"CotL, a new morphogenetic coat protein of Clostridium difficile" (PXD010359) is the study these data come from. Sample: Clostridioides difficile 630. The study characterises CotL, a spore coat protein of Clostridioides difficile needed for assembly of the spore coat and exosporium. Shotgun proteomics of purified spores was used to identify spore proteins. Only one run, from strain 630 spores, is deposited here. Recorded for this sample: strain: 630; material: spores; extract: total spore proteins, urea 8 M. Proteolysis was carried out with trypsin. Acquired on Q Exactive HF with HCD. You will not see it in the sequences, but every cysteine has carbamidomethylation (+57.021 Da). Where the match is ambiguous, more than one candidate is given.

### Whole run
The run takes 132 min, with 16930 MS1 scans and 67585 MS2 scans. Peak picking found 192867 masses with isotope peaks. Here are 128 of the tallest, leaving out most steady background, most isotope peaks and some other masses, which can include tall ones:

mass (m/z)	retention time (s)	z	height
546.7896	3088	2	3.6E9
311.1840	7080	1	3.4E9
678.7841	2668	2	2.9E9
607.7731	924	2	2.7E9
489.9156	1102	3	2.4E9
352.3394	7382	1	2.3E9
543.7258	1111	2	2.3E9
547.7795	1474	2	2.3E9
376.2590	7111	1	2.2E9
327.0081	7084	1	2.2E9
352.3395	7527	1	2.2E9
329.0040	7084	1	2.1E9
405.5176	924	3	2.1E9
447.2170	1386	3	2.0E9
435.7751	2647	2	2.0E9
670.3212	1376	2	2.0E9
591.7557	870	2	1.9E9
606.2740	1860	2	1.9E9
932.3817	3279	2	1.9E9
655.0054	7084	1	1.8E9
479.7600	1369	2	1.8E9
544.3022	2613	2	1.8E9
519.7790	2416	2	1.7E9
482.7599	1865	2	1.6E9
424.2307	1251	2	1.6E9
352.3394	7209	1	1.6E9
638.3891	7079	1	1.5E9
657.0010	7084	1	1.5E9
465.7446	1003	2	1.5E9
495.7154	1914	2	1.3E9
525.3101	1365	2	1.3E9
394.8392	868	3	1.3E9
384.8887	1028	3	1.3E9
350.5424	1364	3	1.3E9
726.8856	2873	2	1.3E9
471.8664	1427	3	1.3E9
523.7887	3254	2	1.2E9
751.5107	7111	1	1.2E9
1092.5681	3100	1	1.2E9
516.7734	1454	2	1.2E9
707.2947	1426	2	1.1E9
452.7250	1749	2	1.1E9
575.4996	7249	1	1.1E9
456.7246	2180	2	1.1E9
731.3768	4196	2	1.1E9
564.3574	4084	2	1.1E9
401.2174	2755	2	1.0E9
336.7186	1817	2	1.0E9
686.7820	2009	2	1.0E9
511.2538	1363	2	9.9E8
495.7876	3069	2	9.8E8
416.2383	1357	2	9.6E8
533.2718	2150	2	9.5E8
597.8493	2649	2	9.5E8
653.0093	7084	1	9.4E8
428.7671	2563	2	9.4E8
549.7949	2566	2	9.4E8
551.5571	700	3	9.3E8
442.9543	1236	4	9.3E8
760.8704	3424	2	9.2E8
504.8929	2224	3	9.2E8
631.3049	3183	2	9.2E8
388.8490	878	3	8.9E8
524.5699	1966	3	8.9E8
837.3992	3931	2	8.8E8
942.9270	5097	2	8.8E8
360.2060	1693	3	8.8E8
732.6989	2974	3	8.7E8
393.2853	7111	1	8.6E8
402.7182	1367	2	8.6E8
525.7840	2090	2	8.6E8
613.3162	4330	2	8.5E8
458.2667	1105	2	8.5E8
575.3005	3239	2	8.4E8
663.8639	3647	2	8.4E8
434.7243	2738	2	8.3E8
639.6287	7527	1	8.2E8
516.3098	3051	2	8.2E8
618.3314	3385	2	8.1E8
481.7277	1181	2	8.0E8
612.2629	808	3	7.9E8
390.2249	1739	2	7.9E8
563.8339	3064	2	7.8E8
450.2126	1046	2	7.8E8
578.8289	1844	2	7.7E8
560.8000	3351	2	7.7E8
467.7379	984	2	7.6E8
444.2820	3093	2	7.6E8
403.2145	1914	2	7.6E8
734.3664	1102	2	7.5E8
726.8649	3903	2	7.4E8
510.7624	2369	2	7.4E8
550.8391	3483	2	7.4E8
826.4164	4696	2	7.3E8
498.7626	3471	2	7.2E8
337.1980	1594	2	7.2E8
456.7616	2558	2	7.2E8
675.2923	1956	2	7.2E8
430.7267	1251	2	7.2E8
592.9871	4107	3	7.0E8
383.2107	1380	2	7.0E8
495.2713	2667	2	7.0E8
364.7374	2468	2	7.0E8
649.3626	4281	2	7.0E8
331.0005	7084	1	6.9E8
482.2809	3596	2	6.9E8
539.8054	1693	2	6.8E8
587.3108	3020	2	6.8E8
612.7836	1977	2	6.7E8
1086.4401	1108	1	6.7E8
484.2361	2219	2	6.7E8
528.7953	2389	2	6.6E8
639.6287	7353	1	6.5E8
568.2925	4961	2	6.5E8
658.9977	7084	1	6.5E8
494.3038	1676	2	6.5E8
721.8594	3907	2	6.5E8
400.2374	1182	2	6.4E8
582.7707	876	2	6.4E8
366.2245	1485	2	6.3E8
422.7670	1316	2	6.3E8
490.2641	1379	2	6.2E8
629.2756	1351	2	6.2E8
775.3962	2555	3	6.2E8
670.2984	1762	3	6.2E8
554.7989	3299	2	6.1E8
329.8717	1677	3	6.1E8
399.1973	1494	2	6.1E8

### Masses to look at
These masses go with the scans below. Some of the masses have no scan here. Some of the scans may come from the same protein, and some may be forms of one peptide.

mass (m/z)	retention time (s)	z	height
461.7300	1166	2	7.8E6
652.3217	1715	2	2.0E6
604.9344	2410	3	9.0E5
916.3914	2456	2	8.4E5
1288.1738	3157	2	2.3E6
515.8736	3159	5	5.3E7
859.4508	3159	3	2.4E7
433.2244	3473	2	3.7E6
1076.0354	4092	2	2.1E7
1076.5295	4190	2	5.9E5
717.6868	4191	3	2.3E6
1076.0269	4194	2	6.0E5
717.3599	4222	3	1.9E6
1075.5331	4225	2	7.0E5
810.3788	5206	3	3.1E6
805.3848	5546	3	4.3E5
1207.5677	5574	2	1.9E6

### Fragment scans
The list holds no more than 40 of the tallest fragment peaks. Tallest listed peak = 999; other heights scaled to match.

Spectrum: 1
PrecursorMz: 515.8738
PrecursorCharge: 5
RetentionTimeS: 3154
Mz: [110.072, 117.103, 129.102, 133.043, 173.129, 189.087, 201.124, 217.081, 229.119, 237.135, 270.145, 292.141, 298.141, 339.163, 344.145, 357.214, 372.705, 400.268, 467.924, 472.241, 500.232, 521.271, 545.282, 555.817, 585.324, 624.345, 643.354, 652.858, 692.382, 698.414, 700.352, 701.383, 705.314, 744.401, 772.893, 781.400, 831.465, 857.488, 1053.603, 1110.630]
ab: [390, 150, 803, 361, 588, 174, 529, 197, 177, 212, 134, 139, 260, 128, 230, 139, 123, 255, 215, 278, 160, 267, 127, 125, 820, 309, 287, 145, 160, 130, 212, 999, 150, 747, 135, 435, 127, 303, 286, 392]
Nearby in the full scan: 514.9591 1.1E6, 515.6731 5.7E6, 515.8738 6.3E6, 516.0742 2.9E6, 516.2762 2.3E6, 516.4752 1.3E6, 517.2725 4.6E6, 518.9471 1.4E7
What each peak is:
400.268 → y3 +PRK
643.354 → y5 +EN
744.401 → y6 +T
372.705 → y6++
857.488 → y7 +L
1053.603 → y9 +PV
1110.630 → y10 +G
555.817 → y10++
624.345 → y11++ +H
652.858 → y12++ +G
701.383 → y13++ +P
467.924 → y13+++
781.400 → y14++ +C
521.271 → y14+++
357.214 → b3 +IKD
585.324 → b5 +LD
698.414 → b6 +I
129.102 → y1-H2O
692.382 → y13-H2O++
772.893 → y14-NH3++
173.129 → int. TV-CO
189.087 → int. DT-CO
201.124 → int. TV
217.081 → int. DT
229.119 → int. DL
292.141 → int. PGH
344.145 → int. DLD
472.241 → int. KDLD
545.282 → int. PGHGPV
110.072 → imm(H)
133.043 → imm(C(cam))
Match: IKDLDIDTVCPGHGPVLTENPRK as its M+1 isotope
ID confidence: confident, 99%
Source protein: Oxidoreductase (CD630_16230, Q186H7)

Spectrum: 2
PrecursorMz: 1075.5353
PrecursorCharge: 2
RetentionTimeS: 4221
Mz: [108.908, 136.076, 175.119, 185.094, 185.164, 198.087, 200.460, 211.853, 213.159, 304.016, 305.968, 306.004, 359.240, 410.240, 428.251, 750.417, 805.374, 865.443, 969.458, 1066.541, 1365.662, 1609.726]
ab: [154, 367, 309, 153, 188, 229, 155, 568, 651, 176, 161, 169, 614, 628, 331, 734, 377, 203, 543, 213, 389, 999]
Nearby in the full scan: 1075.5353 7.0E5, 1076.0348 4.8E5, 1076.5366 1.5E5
What each peak is:
175.119 → y1 +R
359.240 → y3 +AL
750.417 → y6 +YLD
865.443 → y7 +D
1365.662 → y11
1609.726 → y13 +DE
805.374 → y13++
969.458 → y16++ +NTL
213.159 → b2 +IV
428.251 → b4 +NT
410.240 → b4-H2O
185.164 → a2
1066.541 → precursor-H2O++
136.076 → imm(Y)
Match: IVNTLDENEEKDYLDALR
ID confidence: fairly confident, 90%
Source protein: Oxidoreductase (CD630_16230, Q186H7)

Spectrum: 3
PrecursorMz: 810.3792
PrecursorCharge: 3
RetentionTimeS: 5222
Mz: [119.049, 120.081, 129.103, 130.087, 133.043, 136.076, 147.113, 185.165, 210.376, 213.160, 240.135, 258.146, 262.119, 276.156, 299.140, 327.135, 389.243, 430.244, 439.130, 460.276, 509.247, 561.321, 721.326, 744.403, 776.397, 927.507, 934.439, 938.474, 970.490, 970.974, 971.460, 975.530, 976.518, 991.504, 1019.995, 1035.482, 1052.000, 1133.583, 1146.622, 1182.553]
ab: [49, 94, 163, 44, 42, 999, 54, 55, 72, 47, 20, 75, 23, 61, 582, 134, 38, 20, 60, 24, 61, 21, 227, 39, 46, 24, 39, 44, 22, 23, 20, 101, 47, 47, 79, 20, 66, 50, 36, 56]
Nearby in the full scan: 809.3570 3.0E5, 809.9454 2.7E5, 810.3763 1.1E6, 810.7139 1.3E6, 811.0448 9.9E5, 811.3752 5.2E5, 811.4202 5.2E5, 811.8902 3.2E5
What each peak is:
147.113 → y1 +K
276.156 → y2 +E
389.243 → y3 +I
460.276 → y4 +A
561.321 → y5 +T
975.530 → y9
776.397 → y14++
1052.000 → y18++
327.135 → b2 +YY
129.103 → y1-H2O
130.087 → y1-NH3
258.146 → y2-H2O
744.403 → y14-CH4SO++
299.140 → a2
430.244 → int. GPFK
439.130 → int. YDC
120.081 → imm(F)
133.043 → imm(C(cam))
136.076 → imm(Y)
Match: YYYDCIM[Oxidation]GPFKPSMVTAIEK
ID confidence: tentative, 50%
Alternatives: YYYDCIMGPFKPSM[Oxidation]VTAIEK (doubtful, 35%)
Source protein: Oxidoreductase (CD630_16230, Q186H7)

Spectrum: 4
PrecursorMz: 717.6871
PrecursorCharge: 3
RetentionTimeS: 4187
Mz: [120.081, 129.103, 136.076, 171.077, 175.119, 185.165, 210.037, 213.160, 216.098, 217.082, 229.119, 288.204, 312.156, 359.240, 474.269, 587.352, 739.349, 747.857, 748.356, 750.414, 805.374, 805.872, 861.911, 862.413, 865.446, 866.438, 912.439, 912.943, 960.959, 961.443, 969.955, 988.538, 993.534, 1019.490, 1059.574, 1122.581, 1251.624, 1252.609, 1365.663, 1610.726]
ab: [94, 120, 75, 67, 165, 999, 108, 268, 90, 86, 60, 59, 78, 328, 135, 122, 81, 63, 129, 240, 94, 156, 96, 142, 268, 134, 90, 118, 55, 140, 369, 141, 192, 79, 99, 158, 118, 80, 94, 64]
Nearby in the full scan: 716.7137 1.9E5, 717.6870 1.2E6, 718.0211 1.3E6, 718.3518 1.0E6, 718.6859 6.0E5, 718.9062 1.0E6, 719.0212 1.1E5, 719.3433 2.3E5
What each peak is:
175.119 → y1 +R
288.204 → y2 +L
359.240 → y3 +A
474.269 → y4 +D
587.352 → y5 +L
750.414 → y6 +Y
865.446 → y7 +D
993.534 → y8 +K
1122.581 → y9 +E
1251.624 → y10 +E
748.356 → y12++ +ED
1610.726 → y13 +D
805.872 → y13++
862.413 → y14++ +L
912.943 → y15++ +T
969.955 → y16++ +N
1019.490 → y17++ +V
213.160 → b2 +IV
739.349 → y12-H2O++
960.959 → y16-H2O++
961.443 → y16-NH3++
185.165 → a2
216.098 → int. NT
229.119 → int. LD
136.076 → imm(Y)
Match: IVNTLDEDEEKDYLDALR
ID confidence: confident, 99%
Source protein: Oxidoreductase (CD630_16230, Q186H7) (or a close relative)

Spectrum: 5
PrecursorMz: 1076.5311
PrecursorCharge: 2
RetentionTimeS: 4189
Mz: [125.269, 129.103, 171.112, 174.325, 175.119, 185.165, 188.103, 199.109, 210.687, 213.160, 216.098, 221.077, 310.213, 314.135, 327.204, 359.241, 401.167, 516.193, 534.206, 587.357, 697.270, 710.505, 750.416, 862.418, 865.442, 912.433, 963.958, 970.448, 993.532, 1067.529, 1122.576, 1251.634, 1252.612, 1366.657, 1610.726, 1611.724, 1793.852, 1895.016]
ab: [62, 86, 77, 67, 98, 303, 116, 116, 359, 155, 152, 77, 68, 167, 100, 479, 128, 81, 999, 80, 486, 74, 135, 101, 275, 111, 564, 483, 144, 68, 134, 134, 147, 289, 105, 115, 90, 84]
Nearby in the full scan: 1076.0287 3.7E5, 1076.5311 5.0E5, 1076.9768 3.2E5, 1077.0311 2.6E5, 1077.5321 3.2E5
What each peak is:
175.119 → y1 +R
359.241 → y3 +AL
587.357 → y5 +LD
750.416 → y6 +Y
865.442 → y7 +D
993.532 → y8 +K
1122.576 → y9 +E
1251.634 → y10 +E
1366.657 → y11 +D
1610.726 → y13 +DE
862.418 → y14++ +L
213.160 → b2 +IV
327.204 → b3 +N
185.165 → a2
1067.529 → precursor-NH3++
1611.724 → y13 13C
Match: IVNTLDEDEEKDYLDALR as its M+1 isotope
ID confidence: confident, 98%
Source protein: Oxidoreductase (CD630_16230, Q186H7) (or a close relative)

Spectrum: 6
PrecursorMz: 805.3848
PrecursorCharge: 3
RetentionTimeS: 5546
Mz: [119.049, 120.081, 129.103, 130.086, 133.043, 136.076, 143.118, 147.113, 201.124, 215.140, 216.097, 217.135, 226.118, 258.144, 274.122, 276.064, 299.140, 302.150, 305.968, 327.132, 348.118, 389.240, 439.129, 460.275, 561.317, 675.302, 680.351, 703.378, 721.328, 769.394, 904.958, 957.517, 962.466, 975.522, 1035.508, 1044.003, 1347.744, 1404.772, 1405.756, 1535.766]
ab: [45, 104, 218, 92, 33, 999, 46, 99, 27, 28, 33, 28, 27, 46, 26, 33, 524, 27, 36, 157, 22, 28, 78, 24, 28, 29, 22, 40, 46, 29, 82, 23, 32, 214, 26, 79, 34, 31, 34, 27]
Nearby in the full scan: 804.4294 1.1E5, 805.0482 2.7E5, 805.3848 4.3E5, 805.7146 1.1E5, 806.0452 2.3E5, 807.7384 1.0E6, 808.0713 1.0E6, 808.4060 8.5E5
What each peak is:
147.113 → y1 +K
389.240 → y3 +IE
460.275 → y4 +A
561.317 → y5 +T
975.522 → y9
1347.744 → y12 +PFK
1404.772 → y13 +G
1535.766 → y14 +M
904.958 → y16++ +CI
962.466 → y17++ +D
1044.003 → y18++ +Y
327.132 → b2 +YY
129.103 → y1-H2O
130.086 → y1-NH3
258.144 → y2-H2O
957.517 → y9-H2O
1035.508 → y18-NH3++
299.140 → a2
201.124 → int. VT
274.122 → int. CI
276.064 → int. DC
302.150 → int. GPF
439.129 → int. YDC
120.081 → imm(F)
133.043 → imm(C(cam))
136.076 → imm(Y)
Match: YYYDCIMGPFKPSMVTAIEK as its M+1 isotope
ID confidence: confident, 99%
Source protein: Oxidoreductase (CD630_16230, Q186H7)

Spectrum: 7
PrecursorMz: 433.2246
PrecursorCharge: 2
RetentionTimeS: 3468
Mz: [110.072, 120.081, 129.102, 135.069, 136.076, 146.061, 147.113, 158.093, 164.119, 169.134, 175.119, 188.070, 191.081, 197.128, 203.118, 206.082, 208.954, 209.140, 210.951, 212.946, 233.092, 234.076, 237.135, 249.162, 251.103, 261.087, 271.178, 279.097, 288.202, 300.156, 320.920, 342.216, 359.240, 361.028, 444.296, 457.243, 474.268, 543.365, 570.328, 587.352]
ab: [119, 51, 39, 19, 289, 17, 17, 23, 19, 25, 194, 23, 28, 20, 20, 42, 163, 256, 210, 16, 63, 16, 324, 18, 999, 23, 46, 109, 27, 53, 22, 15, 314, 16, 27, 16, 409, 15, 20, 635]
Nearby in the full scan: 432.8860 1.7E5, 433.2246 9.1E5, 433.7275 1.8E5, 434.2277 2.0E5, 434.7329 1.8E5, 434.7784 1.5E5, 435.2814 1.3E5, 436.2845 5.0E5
Relative to scan 4, the neutral mass is about 1285.60 Da lighter. The peaks in common include scan 4's y1, y2, y3, y4 and y5.
What each peak is:
175.119 → y1 +R
288.202 → y2 +L
359.240 → y3 +A
474.268 → y4 +D
587.352 → y5 +L
279.097 → b2 +DY
158.093 → y1-NH3
271.178 → y2-NH3
342.216 → y3-NH3
457.243 → y4-NH3
570.328 → y5-NH3
261.087 → b2-H2O
251.103 → a2
300.156 → int. LDA
136.076 → imm(Y)
Match: DYLDALR
ID confidence: confident, 99%
Source protein: Oxidoreductase (CD630_16230, Q186H7)

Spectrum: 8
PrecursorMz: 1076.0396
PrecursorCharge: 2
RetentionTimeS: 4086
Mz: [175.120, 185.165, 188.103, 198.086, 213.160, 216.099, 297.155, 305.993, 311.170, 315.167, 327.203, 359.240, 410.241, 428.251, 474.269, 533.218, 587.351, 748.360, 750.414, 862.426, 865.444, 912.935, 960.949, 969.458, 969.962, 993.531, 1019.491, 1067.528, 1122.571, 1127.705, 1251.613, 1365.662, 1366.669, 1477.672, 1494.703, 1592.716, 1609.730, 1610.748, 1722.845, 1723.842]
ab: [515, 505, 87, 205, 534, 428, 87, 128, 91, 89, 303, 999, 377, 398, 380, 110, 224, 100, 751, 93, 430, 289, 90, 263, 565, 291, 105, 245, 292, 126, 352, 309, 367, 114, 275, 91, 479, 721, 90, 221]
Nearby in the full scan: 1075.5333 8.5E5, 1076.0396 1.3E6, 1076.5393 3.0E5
What each peak is:
175.120 → y1 +R
359.240 → y3 +AL
474.269 → y4 +D
587.351 → y5 +L
750.414 → y6 +Y
865.444 → y7 +D
993.531 → y8 +K
1122.571 → y9 +E
1251.613 → y10 +E
1365.662 → y11 +N
1494.703 → y12 +E
1609.730 → y13 +D
1722.845 → y14 +L
969.458 → y16++ +NT
213.160 → b2 +IV
327.203 → b3 +N
428.251 → b4 +T
1477.672 → y12-NH3
1592.716 → y13-NH3
960.949 → y16-NH3++
410.241 → b4-H2O
185.165 → a2
188.103 → int. NT-CO
198.086 → int. NT-H2O
216.099 → int. NT
297.155 → int. VNT-H2O
315.167 → int. VNT
969.962 → y16++ 13C
1366.669 → y11 13C
1723.842 → y14 13C
Match: IVNTLDENEEKDYLDALR as its M+1 isotope
ID confidence: confident, 99%
Source protein: Oxidoreductase (CD630_16230, Q186H7)

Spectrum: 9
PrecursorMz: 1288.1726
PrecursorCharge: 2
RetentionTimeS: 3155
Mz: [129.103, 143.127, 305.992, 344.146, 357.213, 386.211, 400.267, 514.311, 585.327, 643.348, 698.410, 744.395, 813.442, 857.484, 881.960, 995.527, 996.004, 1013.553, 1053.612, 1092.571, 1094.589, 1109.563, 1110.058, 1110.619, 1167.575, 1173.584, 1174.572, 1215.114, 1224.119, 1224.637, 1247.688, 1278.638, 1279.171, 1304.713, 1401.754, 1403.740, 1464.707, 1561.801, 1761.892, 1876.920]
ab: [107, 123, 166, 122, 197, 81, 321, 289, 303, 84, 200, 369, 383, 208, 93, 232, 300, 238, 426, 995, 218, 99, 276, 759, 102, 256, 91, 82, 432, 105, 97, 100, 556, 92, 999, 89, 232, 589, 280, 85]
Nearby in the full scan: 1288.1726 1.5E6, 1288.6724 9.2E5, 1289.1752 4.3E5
What each peak is:
400.267 → y3 +PRK
514.311 → y4 +N
643.348 → y5 +E
744.395 → y6 +T
857.484 → y7 +L
1053.612 → y9 +PV
1110.619 → y10 +G
1247.688 → y11 +H
1304.713 → y12 +G
1401.754 → y13 +P
1561.801 → y14 +C
1761.892 → y16 +TV
1876.920 → y17 +D
995.527 → y18++ +I
1109.563 → y20++ +LD
357.213 → b3 +IKD
585.327 → b5 +LD
698.410 → b6 +I
813.442 → b7 +D
1013.553 → b9 +TV
1173.584 → b10 +C
1464.707 → b13 +PGH
129.103 → y1-H2O
1279.171 → precursor-NH3++
344.146 → int. DLD
1110.058 → y20++ 13C
Match: IKDLDIDTVCPGHGPVLTENPRK as its M+1 isotope
ID confidence: confident, 99%
Source protein: Oxidoreductase (CD630_16230, Q186H7)

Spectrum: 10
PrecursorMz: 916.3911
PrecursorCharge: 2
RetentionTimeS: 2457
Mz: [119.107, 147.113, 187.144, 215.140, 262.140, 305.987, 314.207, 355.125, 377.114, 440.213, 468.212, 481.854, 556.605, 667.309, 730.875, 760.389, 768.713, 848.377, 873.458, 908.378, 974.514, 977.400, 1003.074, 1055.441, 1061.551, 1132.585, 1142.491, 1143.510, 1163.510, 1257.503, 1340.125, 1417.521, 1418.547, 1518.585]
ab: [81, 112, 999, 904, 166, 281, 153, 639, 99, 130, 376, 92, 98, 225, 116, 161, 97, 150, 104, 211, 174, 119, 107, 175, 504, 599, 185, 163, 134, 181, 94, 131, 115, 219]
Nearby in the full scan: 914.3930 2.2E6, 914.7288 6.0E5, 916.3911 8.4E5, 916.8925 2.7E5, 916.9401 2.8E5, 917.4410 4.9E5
What each peak is:
147.113 → y1 +K
262.140 → y2 +D
908.378 → y8
1055.441 → y9 +F
1142.491 → y10 +S
1257.503 → y11 +D
1417.521 → y12 +C
1518.585 → y13 +T
215.140 → b2 +TL
314.207 → b3 +V
187.144 → a2
377.114 → int. TCD
Match: TLVTCDSFGSHYSN[Deamidated]DK
ID confidence: fairly confident, 95%
Source protein: Oxidoreductase (CD630_16230, Q186H7)

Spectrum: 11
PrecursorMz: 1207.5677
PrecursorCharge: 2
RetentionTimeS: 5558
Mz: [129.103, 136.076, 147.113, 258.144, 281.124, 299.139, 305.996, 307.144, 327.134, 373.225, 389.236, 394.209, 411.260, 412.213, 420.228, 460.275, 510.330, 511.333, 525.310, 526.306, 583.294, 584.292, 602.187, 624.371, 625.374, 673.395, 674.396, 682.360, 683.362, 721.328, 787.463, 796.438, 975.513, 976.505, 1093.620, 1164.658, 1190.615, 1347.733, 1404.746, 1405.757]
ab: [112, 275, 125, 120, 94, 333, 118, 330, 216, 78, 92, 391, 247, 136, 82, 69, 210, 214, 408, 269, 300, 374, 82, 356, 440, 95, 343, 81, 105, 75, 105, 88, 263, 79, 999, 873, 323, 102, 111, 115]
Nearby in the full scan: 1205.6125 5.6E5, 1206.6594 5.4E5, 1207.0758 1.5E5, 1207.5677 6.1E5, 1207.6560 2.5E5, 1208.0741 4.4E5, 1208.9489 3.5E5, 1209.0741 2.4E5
What each peak is:
147.113 → y1 +K
389.236 → y3 +IE
460.275 → y4 +A
975.513 → y9
1347.733 → y12 +PFK
1404.746 → y13 +G
327.134 → b2 +YY
129.103 → y1-H2O
258.144 → y2-H2O
299.139 → a2
136.076 → imm(Y)
1405.757 → y13 13C
Match: YYYDCIMGPFKPSMVTAIEK as its M+1 isotope
ID confidence: fairly confident, 90%
Source protein: Oxidoreductase (CD630_16230, Q186H7)

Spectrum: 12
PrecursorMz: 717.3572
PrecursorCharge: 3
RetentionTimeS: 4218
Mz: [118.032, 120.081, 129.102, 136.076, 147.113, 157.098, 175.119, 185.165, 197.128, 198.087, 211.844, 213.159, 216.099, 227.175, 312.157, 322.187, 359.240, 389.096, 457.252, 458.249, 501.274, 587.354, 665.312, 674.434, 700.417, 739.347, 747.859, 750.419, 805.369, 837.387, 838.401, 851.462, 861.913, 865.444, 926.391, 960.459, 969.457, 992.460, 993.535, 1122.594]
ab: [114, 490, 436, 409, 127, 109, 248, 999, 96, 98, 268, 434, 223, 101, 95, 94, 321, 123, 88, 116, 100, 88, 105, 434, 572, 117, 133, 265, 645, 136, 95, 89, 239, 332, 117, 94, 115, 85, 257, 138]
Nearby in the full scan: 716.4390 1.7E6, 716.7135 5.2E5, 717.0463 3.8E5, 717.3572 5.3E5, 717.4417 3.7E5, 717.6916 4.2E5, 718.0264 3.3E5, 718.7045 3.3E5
The same neutral mass as scan 2, in a different charge state and at about the same time. The peaks in common include that scan's b2, y1, y3, y6, y7, y13++ and y16++.
What each peak is:
175.119 → y1 +R
359.240 → y3 +AL
587.354 → y5 +LD
750.419 → y6 +Y
865.444 → y7 +D
993.535 → y8 +K
747.859 → y12++
805.369 → y13++ +D
861.913 → y14++ +L
969.457 → y16++ +NT
213.159 → b2 +IV
739.347 → y12-NH3++
960.459 → y16-H2O++
185.165 → a2
198.087 → int. NT-H2O
216.099 → int. NT
136.076 → imm(Y)
Match: IVNTLDENEEKDYLDALR
ID confidence: confident, 99%
Source protein: Oxidoreductase (CD630_16230, Q186H7)

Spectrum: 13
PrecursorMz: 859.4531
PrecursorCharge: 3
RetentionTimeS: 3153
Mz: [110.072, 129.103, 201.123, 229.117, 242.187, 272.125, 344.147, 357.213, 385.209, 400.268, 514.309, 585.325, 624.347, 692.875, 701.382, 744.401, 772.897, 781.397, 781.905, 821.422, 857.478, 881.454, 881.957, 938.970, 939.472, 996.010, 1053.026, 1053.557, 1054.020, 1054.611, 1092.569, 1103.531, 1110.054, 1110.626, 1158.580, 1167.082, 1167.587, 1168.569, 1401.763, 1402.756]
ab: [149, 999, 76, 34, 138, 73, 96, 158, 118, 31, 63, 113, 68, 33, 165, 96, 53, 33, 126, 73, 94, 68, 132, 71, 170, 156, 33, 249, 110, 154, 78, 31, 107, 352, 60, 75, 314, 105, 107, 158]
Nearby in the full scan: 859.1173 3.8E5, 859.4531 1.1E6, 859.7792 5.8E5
What each peak is:
400.268 → y3 +PRK
514.309 → y4 +N
744.401 → y6 +TE
857.478 → y7 +L
1110.626 → y10 +GPV
624.347 → y11++ +H
1401.763 → y13 +PG
701.382 → y13++
781.397 → y14++ +C
881.454 → y16++ +TV
938.970 → y17++ +D
1053.026 → y19++ +DI
1167.082 → y21++ +DL
242.187 → b2 +IK
357.213 → b3 +D
585.325 → b5 +LD
129.103 → y1-H2O
692.875 → y13-NH3++
344.147 → int. DLD
110.072 → imm(H)
781.905 → y14++ 13C
881.957 → y16++ 13C
939.472 → y17++ 13C
1167.587 → y21++ 13C
1402.756 → y13 13C
Match: IKDLDIDTVCPGHGPVLTENPRK as its M+2 isotope
ID confidence: confident, 99%
Source protein: Oxidoreductase (CD630_16230, Q186H7)

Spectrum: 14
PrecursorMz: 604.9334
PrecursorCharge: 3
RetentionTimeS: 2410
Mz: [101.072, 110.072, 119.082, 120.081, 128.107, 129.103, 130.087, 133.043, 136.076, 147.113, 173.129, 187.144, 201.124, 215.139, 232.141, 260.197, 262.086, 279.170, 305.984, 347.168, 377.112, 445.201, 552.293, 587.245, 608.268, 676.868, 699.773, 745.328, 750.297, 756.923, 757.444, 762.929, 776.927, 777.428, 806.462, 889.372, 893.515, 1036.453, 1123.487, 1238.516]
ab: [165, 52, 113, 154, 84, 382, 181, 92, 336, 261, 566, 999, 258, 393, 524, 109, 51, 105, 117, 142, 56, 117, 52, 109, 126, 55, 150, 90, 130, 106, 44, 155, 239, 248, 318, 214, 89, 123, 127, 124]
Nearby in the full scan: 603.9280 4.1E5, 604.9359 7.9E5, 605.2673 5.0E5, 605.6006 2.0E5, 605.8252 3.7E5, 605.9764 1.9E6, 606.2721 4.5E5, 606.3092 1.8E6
Relative to scan 10, this peptide measures about 18.99 Da lighter. Shared peaks include that scan's b2 and y1. Shifted by that mass: scan 10's y8 to 889.372, y9 to 1036.453, y10 to 1123.487, y11 to 1238.516.
What each peak is:
147.113 → y1 +K
445.201 → y4 +SND[Dehydrated]
608.268 → y5 +Y
745.328 → y6 +H
889.372 → y8 +GS
1036.453 → y9 +F
1123.487 → y10 +S
1238.516 → y11 +D
699.773 → y12++ +C
750.297 → y13++ +T
215.139 → b2 +TL
129.103 → y1-H2O
130.087 → y1-NH3
187.144 → a2
173.129 → int. VT-CO
201.124 → int. VT
262.086 → int. TC
377.112 → int. TCD
110.072 → imm(H)
120.081 → imm(F)
133.043 → imm(C(cam))
136.076 → imm(Y)
Match: TLVTCDSFGSHYSND[Dehydrated]K
ID confidence: leaning, 70%
Alternatives: TLVTCDSFGSHYS[Dehydrated]NDK (doubtful, 15%)
Source protein: Oxidoreductase (CD630_16230, Q186H7)

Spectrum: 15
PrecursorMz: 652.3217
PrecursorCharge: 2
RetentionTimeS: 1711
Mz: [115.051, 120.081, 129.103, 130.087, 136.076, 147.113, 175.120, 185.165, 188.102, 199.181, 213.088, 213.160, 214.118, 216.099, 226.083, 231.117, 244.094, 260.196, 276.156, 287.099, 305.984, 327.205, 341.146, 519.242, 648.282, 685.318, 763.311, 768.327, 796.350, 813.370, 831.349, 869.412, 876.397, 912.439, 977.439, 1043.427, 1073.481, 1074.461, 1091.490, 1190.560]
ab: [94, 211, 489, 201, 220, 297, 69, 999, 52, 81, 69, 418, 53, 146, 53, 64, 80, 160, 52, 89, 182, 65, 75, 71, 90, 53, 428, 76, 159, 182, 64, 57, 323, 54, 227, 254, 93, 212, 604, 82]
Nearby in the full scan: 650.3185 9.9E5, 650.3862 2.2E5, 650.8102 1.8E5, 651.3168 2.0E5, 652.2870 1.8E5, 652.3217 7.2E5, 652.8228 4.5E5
Compared with scan 2, this peptide measures about 846.43 Da lighter. Shared peaks include that scan's b2. Moved by the same mass: that scan's y11 to 519.242 (y4 here), y13 to 763.311 (y6 here).
What each peak is:
147.113 → y1 +K
276.156 → y2 +E
519.242 → y4 +NE
648.282 → y5 +E
763.311 → y6 +D
876.397 → y7 +L
977.439 → y8 +T
1091.490 → y9 +N
1190.560 → y10 +V
213.160 → b2 +IV
327.205 → b3 +N
129.103 → y1-H2O
130.087 → y1-NH3
1073.481 → y9-H2O
1074.461 → y9-NH3
185.165 → a2
188.102 → int. NT-CO
214.118 → int. VN
216.099 → int. NT
226.083 → int. EN-H2O
244.094 → int. EN
Match: IVNTLDENEEK
ID confidence: confident, 99%
Source protein: Oxidoreductase (CD630_16230, Q186H7)

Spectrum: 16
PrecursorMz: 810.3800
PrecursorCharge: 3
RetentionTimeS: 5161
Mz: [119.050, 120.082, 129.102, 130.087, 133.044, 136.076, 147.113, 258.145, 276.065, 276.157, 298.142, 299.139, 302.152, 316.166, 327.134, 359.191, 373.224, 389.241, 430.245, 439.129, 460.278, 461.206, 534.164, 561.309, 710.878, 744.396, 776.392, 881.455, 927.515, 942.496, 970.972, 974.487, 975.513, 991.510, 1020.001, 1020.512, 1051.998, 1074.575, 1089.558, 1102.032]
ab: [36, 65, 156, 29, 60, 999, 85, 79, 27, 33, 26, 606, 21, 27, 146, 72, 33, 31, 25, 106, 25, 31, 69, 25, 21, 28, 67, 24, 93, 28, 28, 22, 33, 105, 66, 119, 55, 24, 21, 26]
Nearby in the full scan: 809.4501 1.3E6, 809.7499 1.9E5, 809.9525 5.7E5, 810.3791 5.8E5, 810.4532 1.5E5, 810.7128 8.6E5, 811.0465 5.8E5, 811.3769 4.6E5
What each peak is:
147.113 → y1 +K
276.157 → y2 +E
389.241 → y3 +I
460.278 → y4 +A
991.510 → y9
710.878 → y13++
776.392 → y14++ +M
1051.998 → y18++
327.134 → b2 +YY
129.102 → y1-H2O
130.087 → y1-NH3
258.145 → y2-H2O
927.515 → y9-CH4SO
974.487 → y9-NH3
744.396 → y14-CH4SO++
1020.001 → y18-CH4SO++
299.139 → a2
276.065 → int. DC
302.152 → int. IMG
373.224 → int. PFK
430.245 → int. GPFK
439.129 → int. YDC
120.082 → imm(F)
133.044 → imm(C(cam))
136.076 → imm(Y)
Match: YYYDCIMGPFKPSM[Oxidation]VTAIEK
ID confidence: fairly confident, 90%
Source protein: Oxidoreductase (CD630_16230, Q186H7)

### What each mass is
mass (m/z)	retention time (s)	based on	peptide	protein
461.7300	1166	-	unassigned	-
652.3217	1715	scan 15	IVNTLDENEEK	Oxidoreductase (Q186H7)
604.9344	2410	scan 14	TLVTCDSFGSHYSND[Dehydrated]K (site uncertain)	Oxidoreductase (Q186H7)
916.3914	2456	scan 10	TLVTCDSFGSHYSN[Deamidated]DK	Oxidoreductase (Q186H7)
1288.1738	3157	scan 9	IKDLDIDTVCPGHGPVLTENPRK as its M+1 isotope	Oxidoreductase (Q186H7)
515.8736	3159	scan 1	IKDLDIDTVCPGHGPVLTENPRK as its M+1 isotope	Oxidoreductase (Q186H7)
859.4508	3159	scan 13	IKDLDIDTVCPGHGPVLTENPRK as its M+2 isotope	Oxidoreductase (Q186H7)
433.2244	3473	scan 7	DYLDALR	Oxidoreductase (Q186H7)
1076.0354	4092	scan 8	IVNTLDENEEKDYLDALR as its M+1 isotope	Oxidoreductase (Q186H7)
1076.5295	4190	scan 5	IVNTLDEDEEKDYLDALR as its M+1 isotope	Oxidoreductase (Q186H7) (or a close relative)
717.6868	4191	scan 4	IVNTLDEDEEKDYLDALR	Oxidoreductase (Q186H7) (or a close relative)
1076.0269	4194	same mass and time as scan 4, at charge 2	IVNTLDEDEEKDYLDALR	Oxidoreductase (Q186H7) (or a close relative)
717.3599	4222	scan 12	IVNTLDENEEKDYLDALR	Oxidoreductase (Q186H7)
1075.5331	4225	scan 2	IVNTLDENEEKDYLDALR	Oxidoreductase (Q186H7)
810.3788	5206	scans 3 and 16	YYYDCIMGPFKPSM[Oxidation]VTAIEK	Oxidoreductase (Q186H7)
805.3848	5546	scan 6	YYYDCIMGPFKPSMVTAIEK as its M+1 isotope	Oxidoreductase (Q186H7)
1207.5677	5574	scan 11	YYYDCIMGPFKPSMVTAIEK as its M+1 isotope	Oxidoreductase (Q186H7)

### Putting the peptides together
- Scans 1, 2, 3, 4, 5, 6, 7, 8, 9, 10, 11, 12, 13, 14, 15 and 16: 7 peptides of Oxidoreductase (CD630_16230, Q186H7). These scans cover residues 163-239 of its 843 residues. 1 of the peptides could also come from a close relative.